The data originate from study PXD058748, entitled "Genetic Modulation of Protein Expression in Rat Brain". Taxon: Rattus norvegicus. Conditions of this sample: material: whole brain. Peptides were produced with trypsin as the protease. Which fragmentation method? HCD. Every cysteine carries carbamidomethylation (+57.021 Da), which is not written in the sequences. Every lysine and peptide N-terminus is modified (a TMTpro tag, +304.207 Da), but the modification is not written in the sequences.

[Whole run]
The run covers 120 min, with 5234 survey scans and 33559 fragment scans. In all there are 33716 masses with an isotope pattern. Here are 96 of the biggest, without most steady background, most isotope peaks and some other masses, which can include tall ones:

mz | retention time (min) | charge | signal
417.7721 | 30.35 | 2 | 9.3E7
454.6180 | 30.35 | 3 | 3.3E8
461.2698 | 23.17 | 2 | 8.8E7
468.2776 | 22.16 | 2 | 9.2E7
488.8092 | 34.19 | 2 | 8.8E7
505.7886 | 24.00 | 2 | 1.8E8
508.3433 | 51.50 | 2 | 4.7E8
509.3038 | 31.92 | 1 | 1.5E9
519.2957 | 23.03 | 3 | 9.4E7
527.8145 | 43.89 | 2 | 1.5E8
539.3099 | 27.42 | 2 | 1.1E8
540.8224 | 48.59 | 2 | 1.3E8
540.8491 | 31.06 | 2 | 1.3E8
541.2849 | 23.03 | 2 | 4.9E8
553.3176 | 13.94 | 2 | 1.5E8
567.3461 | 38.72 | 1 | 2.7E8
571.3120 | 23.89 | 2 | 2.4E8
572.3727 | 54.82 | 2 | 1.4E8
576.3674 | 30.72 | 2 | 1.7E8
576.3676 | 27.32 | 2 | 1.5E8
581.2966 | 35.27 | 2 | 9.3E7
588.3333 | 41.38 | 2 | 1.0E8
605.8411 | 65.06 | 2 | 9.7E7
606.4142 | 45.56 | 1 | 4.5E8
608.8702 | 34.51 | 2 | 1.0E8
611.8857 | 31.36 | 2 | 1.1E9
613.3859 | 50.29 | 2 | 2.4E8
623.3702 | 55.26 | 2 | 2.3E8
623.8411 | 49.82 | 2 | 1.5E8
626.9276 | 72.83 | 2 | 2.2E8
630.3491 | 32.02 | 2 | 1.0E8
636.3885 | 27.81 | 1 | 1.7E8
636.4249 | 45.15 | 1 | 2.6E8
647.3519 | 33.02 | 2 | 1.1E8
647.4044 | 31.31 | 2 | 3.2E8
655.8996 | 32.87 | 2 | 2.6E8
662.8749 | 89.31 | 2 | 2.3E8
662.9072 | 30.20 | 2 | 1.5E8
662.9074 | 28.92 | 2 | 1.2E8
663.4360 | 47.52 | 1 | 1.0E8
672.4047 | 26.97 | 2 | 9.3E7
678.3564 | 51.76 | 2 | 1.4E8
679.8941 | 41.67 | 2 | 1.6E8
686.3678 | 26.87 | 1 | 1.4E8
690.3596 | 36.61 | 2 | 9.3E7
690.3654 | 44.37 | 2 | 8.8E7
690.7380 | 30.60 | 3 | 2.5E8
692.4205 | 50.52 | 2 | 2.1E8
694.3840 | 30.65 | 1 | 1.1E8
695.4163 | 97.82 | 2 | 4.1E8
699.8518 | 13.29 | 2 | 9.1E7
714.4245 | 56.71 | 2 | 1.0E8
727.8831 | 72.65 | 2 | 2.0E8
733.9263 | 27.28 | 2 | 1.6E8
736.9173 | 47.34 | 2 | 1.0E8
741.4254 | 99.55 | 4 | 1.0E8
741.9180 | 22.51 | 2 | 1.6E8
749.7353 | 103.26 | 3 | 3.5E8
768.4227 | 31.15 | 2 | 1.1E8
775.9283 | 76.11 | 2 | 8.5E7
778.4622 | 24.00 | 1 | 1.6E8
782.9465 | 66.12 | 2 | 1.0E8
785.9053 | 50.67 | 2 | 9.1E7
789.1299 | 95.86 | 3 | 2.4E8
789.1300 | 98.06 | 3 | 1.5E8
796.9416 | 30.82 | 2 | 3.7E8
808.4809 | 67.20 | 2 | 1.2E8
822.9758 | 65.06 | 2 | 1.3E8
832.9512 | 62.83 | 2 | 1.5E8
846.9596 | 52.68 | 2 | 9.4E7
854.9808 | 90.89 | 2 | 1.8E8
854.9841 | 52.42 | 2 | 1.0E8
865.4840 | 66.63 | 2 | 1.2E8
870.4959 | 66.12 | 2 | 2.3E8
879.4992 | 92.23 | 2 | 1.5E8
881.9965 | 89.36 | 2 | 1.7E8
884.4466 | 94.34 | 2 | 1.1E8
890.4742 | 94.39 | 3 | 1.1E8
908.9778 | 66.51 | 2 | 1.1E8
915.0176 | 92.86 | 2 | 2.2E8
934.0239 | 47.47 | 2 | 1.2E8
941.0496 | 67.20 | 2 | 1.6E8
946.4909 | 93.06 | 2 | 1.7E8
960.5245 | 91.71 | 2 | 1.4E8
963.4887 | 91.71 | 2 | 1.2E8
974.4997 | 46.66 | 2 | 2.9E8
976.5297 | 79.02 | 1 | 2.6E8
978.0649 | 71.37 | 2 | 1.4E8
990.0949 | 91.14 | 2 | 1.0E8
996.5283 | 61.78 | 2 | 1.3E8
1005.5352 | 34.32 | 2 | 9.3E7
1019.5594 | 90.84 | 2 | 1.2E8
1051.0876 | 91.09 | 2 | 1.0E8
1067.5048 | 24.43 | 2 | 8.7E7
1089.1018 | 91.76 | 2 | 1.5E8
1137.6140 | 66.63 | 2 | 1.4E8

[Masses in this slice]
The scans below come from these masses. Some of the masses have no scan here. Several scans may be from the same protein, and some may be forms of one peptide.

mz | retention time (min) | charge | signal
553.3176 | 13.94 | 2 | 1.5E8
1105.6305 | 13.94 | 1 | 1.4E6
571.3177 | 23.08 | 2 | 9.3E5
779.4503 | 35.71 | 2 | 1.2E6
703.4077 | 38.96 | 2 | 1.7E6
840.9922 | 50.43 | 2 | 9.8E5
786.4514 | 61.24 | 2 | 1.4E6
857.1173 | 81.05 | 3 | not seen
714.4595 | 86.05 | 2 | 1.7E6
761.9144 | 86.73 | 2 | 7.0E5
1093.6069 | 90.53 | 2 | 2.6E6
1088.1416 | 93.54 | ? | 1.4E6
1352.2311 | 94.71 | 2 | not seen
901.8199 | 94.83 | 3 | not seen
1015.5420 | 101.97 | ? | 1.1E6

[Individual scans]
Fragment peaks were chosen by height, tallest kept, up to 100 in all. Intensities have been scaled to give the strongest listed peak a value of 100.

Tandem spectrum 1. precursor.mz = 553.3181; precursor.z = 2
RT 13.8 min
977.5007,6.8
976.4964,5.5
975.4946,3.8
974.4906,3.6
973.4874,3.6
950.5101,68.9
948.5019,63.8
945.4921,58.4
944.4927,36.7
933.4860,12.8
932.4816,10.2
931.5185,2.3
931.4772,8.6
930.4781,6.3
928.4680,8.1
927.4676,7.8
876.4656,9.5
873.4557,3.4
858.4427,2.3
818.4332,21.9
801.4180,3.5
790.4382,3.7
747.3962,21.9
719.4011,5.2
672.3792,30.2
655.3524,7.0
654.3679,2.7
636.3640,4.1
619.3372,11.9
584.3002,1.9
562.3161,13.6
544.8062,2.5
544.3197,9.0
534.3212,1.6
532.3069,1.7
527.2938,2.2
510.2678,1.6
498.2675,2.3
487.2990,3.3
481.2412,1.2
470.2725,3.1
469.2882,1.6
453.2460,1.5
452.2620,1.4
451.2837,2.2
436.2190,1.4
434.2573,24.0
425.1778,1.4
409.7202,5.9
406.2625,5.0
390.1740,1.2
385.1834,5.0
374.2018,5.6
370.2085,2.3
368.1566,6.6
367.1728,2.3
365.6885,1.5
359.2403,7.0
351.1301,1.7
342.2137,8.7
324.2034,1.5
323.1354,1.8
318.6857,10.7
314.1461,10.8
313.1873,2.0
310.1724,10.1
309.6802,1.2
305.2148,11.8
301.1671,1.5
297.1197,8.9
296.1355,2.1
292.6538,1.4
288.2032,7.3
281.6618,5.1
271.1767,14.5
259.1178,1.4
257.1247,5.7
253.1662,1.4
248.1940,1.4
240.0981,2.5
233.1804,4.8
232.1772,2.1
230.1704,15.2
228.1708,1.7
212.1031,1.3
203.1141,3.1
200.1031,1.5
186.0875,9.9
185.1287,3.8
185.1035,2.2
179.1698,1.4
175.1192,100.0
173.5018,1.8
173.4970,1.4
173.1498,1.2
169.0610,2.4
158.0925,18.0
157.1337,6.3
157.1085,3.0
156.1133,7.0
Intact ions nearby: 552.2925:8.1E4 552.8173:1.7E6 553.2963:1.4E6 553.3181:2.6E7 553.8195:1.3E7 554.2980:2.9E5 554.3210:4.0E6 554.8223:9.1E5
Top candidate: EQGQALR - confident
What each peak is: 157.1085 -> y1-H2O, 158.0925 -> y1-NH3, 175.1192 -> y1, 257.1247 -> internal GQA, 271.1767 -> y2-NH3, 288.2032 -> y2, 305.2148 -> intact tag, 313.1873 -> internal QAL, 314.1461 -> internal QGQ, 342.2137 -> y3-NH3, 359.2403 -> y3, 370.2085 -> internal GQAL, 385.1834 -> internal QGQA, 406.2625 -> a1, 434.2573 -> b1, 469.2882 -> y4-H2O, 470.2725 -> y4-NH3, 487.2990 -> y4, 527.2938 -> y5-NH3, 534.3212 -> a2, 544.3197 -> y5, 544.8062 -> parent-NH3 2+, 562.3161 -> b2, 619.3372 -> b3, 655.3524 -> y6-NH3, 672.3792 -> y6, 719.4011 -> a4, 747.3962 -> b4, 790.4382 -> a5, 818.4332 -> b5, 931.5185 -> b6

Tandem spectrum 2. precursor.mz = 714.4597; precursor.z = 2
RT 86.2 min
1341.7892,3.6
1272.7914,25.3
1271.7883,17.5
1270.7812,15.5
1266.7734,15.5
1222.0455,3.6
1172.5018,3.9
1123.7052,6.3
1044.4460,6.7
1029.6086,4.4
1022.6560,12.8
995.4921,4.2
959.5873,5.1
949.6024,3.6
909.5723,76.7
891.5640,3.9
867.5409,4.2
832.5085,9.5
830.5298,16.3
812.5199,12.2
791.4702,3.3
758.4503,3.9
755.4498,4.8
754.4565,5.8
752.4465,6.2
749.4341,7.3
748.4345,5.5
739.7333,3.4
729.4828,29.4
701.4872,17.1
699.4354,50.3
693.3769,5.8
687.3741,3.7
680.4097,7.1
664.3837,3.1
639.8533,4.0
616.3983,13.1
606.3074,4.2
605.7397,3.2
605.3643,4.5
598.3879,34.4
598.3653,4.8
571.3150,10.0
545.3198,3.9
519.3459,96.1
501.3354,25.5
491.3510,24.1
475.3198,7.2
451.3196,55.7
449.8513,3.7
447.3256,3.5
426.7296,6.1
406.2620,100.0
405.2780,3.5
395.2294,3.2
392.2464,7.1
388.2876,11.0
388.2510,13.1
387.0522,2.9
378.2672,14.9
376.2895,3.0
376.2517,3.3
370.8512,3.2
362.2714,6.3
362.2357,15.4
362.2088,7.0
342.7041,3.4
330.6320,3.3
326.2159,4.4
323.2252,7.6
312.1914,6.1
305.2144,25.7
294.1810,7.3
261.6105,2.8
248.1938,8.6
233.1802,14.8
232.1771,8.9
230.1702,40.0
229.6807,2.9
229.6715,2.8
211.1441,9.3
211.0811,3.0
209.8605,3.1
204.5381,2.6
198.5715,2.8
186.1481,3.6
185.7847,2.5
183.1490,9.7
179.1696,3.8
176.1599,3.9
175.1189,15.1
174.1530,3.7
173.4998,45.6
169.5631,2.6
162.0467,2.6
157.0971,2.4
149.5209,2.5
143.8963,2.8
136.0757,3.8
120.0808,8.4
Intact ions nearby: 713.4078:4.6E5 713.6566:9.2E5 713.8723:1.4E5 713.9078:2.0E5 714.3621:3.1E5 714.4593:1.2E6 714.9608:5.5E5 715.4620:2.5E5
Top candidate: TLPITFK - probable; TIPLTFK - unlikely
What each peak is for the leading candidate: 120.0808 -> imm(F), 183.1490 -> internal LP-CO, 211.1441 -> internal LP, 294.1810 -> internal PIT-H2O, 305.2144 -> intact tag, 312.1914 -> internal PIT, 362.2088 -> internal ITF, 378.2672 -> a1, 406.2620 -> b1, 451.3196 -> y1, 491.3510 -> a2, 501.3354 -> b2-H2O, 519.3459 -> b2, 598.3879 -> y2, 616.3983 -> b3, 699.4354 -> y3, 701.4872 -> a4, 729.4828 -> b4, 812.5199 -> y4, 830.5298 -> b5, 891.5640 -> y5-H2O, 909.5723 -> y5, 959.5873 -> b6-H2O, 1022.6560 -> y6

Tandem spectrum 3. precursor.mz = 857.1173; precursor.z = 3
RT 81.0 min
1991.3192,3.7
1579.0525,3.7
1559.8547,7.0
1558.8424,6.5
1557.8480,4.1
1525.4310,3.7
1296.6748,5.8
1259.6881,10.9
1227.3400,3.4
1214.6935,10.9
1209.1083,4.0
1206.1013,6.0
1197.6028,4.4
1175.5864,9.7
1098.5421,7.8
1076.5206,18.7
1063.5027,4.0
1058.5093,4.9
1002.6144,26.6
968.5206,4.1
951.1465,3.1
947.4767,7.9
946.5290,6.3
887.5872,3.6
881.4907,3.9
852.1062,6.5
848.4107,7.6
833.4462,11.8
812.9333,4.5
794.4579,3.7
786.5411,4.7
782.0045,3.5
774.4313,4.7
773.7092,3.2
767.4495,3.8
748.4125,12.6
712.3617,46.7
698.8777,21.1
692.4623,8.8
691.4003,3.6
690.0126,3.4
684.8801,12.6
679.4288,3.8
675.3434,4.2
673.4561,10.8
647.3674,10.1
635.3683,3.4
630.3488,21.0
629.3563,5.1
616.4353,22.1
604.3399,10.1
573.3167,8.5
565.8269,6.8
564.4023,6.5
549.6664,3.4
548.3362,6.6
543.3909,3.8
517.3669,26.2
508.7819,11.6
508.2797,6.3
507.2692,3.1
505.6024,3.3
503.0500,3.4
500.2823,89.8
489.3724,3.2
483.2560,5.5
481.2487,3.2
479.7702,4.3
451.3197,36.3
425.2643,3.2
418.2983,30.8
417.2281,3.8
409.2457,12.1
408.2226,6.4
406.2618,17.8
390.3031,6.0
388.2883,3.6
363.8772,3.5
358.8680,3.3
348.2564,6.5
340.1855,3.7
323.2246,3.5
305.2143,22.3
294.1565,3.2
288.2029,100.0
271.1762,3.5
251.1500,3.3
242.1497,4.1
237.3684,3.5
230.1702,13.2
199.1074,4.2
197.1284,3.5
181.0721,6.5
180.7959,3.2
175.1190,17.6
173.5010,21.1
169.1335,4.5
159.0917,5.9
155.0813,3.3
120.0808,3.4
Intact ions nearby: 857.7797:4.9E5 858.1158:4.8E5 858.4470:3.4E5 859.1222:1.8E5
Top candidate: TPGSWLQAEAAGQSSDDIK - probable
What each peak is: 159.0917 -> imm(W), 305.2143 -> intact tag, 406.2618 -> b1, 451.3197 -> y1, 564.4023 -> y2, 629.3563 -> b4-H2O, 647.3674 -> b4, 679.4288 -> y3, 794.4579 -> y4, 833.4462 -> b5, 881.4907 -> y5, 946.5290 -> b6, 968.5206 -> y6

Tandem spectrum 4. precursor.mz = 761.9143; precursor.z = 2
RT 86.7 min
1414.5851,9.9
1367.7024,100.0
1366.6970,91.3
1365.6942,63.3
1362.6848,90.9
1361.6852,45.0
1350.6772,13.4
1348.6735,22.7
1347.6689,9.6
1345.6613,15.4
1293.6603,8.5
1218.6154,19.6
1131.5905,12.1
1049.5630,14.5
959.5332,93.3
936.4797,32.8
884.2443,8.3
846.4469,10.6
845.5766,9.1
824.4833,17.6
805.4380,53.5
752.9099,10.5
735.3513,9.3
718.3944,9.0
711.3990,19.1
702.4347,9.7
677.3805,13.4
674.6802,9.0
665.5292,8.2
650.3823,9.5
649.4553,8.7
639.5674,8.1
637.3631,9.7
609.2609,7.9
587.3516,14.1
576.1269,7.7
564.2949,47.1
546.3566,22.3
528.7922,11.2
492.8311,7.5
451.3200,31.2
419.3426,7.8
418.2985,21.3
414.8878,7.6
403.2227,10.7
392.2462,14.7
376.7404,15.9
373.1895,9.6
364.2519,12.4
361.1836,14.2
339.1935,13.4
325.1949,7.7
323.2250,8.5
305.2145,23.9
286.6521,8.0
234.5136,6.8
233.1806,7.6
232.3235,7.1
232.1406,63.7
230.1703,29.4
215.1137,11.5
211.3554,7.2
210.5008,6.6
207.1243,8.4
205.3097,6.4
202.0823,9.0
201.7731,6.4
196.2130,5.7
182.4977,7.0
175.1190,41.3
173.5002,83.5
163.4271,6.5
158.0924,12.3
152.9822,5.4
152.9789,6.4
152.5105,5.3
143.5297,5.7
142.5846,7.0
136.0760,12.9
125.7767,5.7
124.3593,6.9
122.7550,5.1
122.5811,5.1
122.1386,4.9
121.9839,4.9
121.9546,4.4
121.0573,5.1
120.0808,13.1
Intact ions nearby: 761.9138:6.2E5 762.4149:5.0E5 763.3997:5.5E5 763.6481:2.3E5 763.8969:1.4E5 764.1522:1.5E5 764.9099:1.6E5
Top candidate: SGDIQMLLEGR - confident
What each peak is: 158.0924 -> y1-NH3, 175.1190 -> y1, 215.1137 -> y2-NH3, 232.1406 -> y2, 305.2145 -> intact tag, 361.1836 -> y3, 364.2519 -> a1, 373.1895 -> internal IQM, 392.2462 -> b1, 564.2949 -> b3, 587.3516 -> y5, 677.3805 -> b4, 718.3944 -> y6, 752.9099 -> parent-H2O 2+, 805.4380 -> b5, 846.4469 -> y7, 936.4797 -> b6, 959.5332 -> y8, 1049.5630 -> b7, 1131.5905 -> y10

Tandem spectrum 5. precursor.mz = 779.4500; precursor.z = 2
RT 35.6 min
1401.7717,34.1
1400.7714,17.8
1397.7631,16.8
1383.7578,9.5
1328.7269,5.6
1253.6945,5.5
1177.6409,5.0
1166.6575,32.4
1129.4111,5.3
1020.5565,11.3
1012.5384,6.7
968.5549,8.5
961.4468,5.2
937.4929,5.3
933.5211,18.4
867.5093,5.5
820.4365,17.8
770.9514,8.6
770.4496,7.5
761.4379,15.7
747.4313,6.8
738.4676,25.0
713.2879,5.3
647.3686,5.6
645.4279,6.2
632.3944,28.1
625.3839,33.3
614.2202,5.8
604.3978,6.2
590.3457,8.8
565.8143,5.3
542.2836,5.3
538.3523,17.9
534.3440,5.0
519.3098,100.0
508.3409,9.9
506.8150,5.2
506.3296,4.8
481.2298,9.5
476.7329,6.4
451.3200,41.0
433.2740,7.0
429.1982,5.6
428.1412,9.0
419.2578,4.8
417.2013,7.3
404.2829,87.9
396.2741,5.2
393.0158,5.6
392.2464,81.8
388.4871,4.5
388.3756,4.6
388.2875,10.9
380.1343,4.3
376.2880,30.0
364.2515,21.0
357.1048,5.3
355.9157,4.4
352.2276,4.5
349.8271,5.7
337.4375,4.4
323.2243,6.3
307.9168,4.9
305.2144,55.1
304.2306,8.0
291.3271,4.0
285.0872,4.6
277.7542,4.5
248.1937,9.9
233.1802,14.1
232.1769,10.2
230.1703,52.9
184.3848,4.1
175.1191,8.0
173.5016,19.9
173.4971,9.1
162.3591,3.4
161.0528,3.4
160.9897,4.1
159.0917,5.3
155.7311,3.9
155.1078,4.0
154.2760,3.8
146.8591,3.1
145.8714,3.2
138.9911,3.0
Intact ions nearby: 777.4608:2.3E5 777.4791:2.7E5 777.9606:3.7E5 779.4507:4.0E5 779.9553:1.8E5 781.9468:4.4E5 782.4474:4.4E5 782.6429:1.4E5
Top candidate: SPTTELSSK - confident
What each peak is: 305.2144 -> intact tag, 364.2515 -> a1, 392.2464 -> b1, 417.2013 -> internal ELSS, 429.1982 -> internal PTTE, 451.3200 -> y1, 538.3523 -> y2, 542.2836 -> internal PTTEL, 590.3457 -> b3, 625.3839 -> y3, 738.4676 -> y4, 770.4496 -> parent-H2O 2+, 770.9514 -> parent-H2O 2+ isotope, 820.4365 -> b5, 867.5093 -> y5, 933.5211 -> b6, 968.5549 -> y6, 1020.5565 -> b7, 1166.6575 -> y8

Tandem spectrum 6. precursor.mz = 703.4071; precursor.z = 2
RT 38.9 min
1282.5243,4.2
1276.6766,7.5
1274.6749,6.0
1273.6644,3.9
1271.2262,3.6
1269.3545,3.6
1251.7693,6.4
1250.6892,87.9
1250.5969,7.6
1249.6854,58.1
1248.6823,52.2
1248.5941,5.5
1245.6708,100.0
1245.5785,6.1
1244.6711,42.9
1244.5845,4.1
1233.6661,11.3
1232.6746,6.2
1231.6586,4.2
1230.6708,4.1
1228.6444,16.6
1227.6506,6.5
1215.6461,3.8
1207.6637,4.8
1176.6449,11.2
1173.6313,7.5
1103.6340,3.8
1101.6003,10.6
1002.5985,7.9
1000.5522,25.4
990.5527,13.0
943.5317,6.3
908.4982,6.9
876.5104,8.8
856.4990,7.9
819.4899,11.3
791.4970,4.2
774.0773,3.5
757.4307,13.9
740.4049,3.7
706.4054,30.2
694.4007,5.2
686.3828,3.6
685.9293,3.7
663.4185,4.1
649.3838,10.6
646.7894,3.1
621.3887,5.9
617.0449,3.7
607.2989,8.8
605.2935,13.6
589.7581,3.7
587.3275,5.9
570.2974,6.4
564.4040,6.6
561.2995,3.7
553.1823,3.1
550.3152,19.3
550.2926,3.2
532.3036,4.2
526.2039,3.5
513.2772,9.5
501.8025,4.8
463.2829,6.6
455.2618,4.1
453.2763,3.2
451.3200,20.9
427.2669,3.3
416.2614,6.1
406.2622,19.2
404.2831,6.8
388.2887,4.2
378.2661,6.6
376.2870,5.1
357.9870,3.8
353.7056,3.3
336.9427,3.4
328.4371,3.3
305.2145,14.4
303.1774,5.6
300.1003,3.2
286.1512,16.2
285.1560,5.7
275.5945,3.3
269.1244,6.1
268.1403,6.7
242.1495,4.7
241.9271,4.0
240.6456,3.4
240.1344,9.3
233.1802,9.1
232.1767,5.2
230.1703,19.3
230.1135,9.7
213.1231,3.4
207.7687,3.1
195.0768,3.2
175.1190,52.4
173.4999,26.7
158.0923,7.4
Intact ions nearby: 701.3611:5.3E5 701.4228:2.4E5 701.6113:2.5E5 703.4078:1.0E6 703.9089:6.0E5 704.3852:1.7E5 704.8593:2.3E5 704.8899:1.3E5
Top candidate: TGSVGIGNLQR - confident
What each peak is: 158.0923 -> y1-NH3, 175.1190 -> y1, 285.1560 -> internal IGN, 286.1512 -> y2-NH3, 303.1774 -> y2, 305.2145 -> intact tag, 378.2661 -> a1, 406.2622 -> b1, 416.2614 -> y3, 463.2829 -> b2, 513.2772 -> y4-NH3, 532.3036 -> b3-H2O, 550.3152 -> b3, 570.2974 -> y5-NH3, 587.3275 -> y5, 621.3887 -> a4, 649.3838 -> b4, 694.4007 -> parent-H2O 2+, 706.4054 -> b5, 740.4049 -> y7-NH3, 757.4307 -> y7, 791.4970 -> a6, 819.4899 -> b6, 856.4990 -> y8, 876.5104 -> b7, 943.5317 -> y9, 990.5527 -> b8, 1000.5522 -> y10, 1103.6340 -> b9

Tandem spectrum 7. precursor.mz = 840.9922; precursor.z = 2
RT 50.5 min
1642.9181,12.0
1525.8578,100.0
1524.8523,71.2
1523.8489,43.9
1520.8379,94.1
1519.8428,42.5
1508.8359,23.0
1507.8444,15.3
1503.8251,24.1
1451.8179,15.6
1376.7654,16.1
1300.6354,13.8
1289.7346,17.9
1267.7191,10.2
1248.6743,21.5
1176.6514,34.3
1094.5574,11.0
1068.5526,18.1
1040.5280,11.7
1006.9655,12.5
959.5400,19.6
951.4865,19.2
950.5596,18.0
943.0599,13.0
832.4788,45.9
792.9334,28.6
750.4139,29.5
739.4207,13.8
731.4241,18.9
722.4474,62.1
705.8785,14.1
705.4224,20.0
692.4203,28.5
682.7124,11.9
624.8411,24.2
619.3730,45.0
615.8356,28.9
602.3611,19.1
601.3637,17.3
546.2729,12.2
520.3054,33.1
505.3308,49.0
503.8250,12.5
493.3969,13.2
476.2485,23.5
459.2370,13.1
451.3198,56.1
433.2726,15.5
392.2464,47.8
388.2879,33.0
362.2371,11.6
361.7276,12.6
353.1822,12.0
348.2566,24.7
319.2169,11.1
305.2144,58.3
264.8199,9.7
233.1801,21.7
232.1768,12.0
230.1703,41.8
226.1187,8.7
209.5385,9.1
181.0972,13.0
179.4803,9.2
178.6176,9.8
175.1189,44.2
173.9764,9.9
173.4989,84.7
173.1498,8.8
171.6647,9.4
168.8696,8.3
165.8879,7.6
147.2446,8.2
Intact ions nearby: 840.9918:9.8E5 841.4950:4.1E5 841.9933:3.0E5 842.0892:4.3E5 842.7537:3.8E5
Top candidate: SLPELDRDK - probable
What each peak is: 305.2144 -> intact tag, 392.2464 -> b1, 451.3198 -> y1, 505.3308 -> b2, 615.8356 -> b8 2+, 705.4224 -> y3-NH3, 722.4474 -> y3, 731.4241 -> b4, 832.4788 -> parent-NH3 2+, 950.5596 -> y5, 959.5400 -> b6, 1176.6514 -> y7, 1289.7346 -> y8

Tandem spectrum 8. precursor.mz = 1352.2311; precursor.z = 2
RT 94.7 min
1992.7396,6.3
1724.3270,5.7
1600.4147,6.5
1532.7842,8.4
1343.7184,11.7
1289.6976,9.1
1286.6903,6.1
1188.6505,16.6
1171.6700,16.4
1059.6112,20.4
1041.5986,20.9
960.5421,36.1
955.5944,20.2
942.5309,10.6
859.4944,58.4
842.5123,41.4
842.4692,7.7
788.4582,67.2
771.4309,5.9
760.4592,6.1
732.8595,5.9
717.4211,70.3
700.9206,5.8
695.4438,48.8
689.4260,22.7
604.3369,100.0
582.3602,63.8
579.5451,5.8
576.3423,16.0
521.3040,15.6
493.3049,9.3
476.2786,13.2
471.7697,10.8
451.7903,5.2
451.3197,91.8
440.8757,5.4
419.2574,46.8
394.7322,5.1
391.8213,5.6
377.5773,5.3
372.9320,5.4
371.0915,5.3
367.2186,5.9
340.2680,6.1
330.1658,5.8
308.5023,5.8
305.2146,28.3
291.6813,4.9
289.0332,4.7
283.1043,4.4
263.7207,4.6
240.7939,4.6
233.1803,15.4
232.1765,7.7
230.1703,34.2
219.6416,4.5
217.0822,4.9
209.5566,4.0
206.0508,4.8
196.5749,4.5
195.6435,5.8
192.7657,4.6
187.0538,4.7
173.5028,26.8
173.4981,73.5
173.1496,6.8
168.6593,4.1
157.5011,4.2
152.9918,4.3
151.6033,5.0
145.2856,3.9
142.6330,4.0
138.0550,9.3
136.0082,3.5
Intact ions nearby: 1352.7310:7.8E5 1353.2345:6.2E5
Top candidate: NGQLAATVETAGDSELFLMK - confident
What each peak is: 217.0822 -> internal SE, 305.2146 -> intact tag, 330.1658 -> internal TVE, 419.2574 -> b1, 451.3197 -> y1, 476.2786 -> b2, 576.3423 -> a3, 582.3602 -> y2, 604.3369 -> b3, 689.4260 -> a4, 695.4438 -> y3, 717.4211 -> b4, 760.4592 -> a5, 771.4309 -> b5-NH3, 788.4582 -> b5, 842.4692 -> b6-NH3, 842.5123 -> y4, 859.4944 -> b6, 942.5309 -> b7-H2O, 955.5944 -> y5, 960.5421 -> b7, 1041.5986 -> b8-H2O, 1059.6112 -> b8, 1171.6700 -> y7, 1188.6505 -> b9, 1286.6903 -> y8, 1289.6976 -> b10, 1343.7184 -> y9, 1532.7842 -> b13

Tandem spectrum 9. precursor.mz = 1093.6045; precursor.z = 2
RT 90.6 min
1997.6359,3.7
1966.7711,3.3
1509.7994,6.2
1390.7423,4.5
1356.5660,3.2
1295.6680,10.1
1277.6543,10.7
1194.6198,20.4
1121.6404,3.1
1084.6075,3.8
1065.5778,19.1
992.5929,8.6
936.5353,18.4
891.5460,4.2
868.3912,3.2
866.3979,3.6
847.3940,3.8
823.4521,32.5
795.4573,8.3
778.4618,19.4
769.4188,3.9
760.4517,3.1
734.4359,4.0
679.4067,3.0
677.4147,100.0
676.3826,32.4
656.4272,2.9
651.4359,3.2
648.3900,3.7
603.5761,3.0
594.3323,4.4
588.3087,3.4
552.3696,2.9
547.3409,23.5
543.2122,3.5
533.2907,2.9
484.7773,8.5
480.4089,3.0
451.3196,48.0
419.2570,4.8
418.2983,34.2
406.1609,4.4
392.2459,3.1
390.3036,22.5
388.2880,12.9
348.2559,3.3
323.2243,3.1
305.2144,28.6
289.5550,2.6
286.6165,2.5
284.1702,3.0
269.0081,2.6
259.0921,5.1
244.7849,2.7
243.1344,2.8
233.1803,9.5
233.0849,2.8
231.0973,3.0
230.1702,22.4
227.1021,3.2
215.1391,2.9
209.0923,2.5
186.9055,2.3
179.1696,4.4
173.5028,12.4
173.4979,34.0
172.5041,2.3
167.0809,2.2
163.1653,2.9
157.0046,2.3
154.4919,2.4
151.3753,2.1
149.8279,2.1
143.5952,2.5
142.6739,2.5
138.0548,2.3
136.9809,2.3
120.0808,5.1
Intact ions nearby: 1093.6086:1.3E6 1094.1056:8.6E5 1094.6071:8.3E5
Top candidate: IEEFLEETLTPEK - confident
What each peak is: 120.0808 -> imm(F), 209.0923 -> internal PE-H2O, 215.1391 -> internal TL, 227.1021 -> internal PE, 231.0973 -> internal ET, 243.1344 -> internal LE, 259.0921 -> internal EE, 305.2144 -> intact tag, 390.3036 -> a1, 406.1609 -> internal EEF, 418.2983 -> b1, 451.3196 -> y1, 547.3409 -> b2, 648.3900 -> a3, 676.3826 -> b3, 677.4147 -> y3, 760.4517 -> y4-H2O, 778.4618 -> y4, 795.4573 -> a4, 823.4521 -> b4, 891.5460 -> y5, 936.5353 -> b5, 992.5929 -> y6, 1065.5778 -> b6, 1084.6075 -> parent-H2O 2+, 1121.6404 -> y7, 1194.6198 -> b7, 1277.6543 -> b8-H2O, 1295.6680 -> b8, 1390.7423 -> b9-H2O, 1509.7994 -> b10

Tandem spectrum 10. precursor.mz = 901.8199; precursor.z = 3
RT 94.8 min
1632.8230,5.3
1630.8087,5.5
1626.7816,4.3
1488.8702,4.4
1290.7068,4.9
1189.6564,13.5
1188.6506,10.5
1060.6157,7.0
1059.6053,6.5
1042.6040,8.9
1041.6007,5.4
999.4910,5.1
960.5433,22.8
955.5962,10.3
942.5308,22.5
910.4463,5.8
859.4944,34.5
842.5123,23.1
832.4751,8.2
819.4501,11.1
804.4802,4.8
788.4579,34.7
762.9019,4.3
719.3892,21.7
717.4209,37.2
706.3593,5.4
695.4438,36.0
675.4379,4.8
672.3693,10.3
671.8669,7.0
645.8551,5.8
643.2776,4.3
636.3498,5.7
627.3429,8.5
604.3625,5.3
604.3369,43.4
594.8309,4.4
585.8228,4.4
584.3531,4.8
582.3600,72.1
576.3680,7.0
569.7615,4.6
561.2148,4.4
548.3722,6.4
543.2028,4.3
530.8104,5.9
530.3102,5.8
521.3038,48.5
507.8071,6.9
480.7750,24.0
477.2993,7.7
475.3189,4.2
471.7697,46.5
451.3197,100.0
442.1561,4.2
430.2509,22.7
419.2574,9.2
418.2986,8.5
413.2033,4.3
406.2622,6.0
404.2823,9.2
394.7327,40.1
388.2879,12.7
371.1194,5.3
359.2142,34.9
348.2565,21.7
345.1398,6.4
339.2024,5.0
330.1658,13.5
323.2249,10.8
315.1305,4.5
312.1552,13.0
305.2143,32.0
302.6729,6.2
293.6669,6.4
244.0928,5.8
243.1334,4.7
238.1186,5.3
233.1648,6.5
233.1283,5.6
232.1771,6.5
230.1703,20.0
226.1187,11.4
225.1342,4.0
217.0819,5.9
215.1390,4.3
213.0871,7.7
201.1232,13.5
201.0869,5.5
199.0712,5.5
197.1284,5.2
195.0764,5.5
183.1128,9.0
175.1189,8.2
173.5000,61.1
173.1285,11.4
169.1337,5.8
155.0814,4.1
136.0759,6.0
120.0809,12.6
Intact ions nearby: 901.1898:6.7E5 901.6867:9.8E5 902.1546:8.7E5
Same neutral mass as scan 8, in a different charge state and at about the same time. Recurring here: scan 8's b7, b8, b9, y1, y2, y3, y4 and y5.
Top candidate: NGQLAATVETAGDSELFLMK - confident
What each peak is: 120.0809 -> imm(F), 244.0928 -> internal AGD, 305.2143 -> intact tag, 312.1552 -> internal TVE-H2O, 330.1658 -> internal TVE, 345.1398 -> internal TAGD, 419.2574 -> b1, 451.3197 -> y1, 582.3600 -> y2, 604.3369 -> b3, 672.3693 -> y9 2+, 695.4438 -> y3, 717.4209 -> b4, 788.4579 -> b5, 842.5123 -> y4, 859.4944 -> b6, 942.5308 -> b7-H2O, 955.5962 -> y5, 960.5433 -> b7, 1041.6007 -> b8-H2O, 1059.6053 -> b8, 1060.6157 -> b8 isotope, 1188.6506 -> b9, 1189.6564 -> b9 isotope

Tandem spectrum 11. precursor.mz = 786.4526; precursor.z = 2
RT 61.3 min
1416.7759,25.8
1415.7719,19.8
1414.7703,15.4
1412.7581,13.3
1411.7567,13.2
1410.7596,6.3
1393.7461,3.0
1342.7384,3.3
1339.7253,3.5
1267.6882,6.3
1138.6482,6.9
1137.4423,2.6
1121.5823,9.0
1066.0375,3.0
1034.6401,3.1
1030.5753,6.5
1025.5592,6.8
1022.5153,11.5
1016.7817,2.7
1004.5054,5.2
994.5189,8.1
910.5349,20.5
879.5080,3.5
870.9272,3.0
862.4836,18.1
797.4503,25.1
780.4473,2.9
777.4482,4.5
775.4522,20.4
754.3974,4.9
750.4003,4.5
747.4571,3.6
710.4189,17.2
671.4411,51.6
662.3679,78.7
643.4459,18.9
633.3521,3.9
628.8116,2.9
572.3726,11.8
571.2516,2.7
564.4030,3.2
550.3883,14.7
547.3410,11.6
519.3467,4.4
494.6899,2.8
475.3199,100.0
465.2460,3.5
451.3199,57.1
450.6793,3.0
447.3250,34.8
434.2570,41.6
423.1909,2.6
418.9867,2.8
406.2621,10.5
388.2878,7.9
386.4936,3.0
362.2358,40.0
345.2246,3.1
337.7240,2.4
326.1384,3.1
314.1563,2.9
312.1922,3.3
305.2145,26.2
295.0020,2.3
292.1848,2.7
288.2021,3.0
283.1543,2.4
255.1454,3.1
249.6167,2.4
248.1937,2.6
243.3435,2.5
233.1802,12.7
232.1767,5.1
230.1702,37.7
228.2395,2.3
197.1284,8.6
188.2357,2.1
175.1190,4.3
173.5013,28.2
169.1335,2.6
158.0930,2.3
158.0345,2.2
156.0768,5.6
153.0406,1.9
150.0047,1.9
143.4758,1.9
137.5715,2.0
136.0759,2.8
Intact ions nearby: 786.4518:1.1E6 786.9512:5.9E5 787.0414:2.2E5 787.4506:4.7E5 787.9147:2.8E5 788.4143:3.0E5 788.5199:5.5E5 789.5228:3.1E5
Top candidate: EIDISCVK - confident
What each peak is: 305.2145 -> intact tag, 406.2621 -> a1, 434.2570 -> b1, 451.3199 -> y1, 519.3467 -> a2, 547.3410 -> b2, 550.3883 -> y2, 662.3679 -> b3, 710.4189 -> y3, 747.4571 -> a4, 775.4522 -> b4, 777.4482 -> parent-H2O 2+, 797.4503 -> y4, 862.4836 -> b5, 910.5349 -> y5, 994.5189 -> a6, 1004.5054 -> b6-H2O, 1022.5153 -> b6, 1025.5592 -> y6, 1121.5823 -> b7, 1138.6482 -> y7

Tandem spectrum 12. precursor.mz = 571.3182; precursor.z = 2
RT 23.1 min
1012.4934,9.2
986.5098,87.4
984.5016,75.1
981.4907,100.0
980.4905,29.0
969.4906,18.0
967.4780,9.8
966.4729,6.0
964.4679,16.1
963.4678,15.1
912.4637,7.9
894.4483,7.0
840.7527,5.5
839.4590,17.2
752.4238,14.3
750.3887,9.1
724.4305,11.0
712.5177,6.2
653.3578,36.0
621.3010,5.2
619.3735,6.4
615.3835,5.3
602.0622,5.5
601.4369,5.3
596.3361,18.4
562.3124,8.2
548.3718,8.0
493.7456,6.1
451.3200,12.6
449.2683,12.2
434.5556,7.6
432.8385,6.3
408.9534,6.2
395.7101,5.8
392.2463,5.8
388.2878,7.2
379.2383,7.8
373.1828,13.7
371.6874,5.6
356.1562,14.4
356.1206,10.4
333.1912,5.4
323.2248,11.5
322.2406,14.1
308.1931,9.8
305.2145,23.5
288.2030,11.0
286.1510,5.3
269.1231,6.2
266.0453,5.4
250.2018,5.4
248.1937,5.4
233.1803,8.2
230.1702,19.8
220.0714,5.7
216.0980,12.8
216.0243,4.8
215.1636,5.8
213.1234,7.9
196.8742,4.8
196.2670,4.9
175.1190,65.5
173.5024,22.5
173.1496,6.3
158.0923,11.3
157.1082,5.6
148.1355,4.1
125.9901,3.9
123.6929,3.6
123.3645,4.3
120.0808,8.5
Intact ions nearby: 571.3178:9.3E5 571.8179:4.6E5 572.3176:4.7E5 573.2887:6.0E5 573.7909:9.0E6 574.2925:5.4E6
Top candidate: SGFGVSQR - confident
What each peak is: 120.0808 -> imm(F), 157.1082 -> y1-H2O, 158.0923 -> y1-NH3, 175.1190 -> y1, 286.1510 -> y2-NH3, 305.2145 -> intact tag, 373.1828 -> y3-NH3, 392.2463 -> b1, 449.2683 -> b2, 562.3124 -> parent-H2O 2+, 596.3361 -> b3, 653.3578 -> b4, 724.4305 -> a5, 750.3887 -> y7, 752.4238 -> b5, 839.4590 -> b6

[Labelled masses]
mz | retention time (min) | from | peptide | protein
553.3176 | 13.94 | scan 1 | EQGQALR | Slc1a3
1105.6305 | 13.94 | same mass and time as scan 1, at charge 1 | EQGQALR | Slc1a3
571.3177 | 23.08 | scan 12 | SGFGVSQR | Jph3
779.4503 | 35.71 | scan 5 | SPTTELSSK | Wipf3
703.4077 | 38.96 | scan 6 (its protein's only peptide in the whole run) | TGSVGIGNLQR | Pkp4 (rests on one peptide)
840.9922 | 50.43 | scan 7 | SLPELDRDK | Epb41l1
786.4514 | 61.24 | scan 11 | EIDISCVK | Ephb2
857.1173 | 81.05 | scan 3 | TPGSWLQAEAAGQSSDDIK | Wipf3
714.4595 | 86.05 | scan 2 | TLPITFK | Slc1a3 (or a close relative)
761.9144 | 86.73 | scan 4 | SGDIQMLLEGR | Jph3
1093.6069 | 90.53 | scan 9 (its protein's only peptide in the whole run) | IEEFLEETLTPEK | Clic5 (rests on one peptide)
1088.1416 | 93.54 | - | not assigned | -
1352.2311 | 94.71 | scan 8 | NGQLAATVETAGDSELFLMK | Fscn1
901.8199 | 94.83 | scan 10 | NGQLAATVETAGDSELFLMK | Fscn1
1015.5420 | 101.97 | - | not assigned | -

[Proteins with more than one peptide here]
- Scans 1 and 2: 2 peptides of Excitatory amino acid transporter 1 (Slc1a3, P24942). These scans cover residues 262-268 and 368-374 of its 543 residues. 1 of the peptides could also come from a close relative.
- Scans 3 and 5: 2 peptides of WAS/WASL-interacting protein family member 3 (Wipf3, Q9Z0G8). These scans cover residues 394-402 and 455-473 of its 485 residues.
- Scans 4 and 12: 2 peptides of Junctophilin (Jph3, D3ZWH2). These scans cover residues 298-305 and 512-522 of its 749 residues.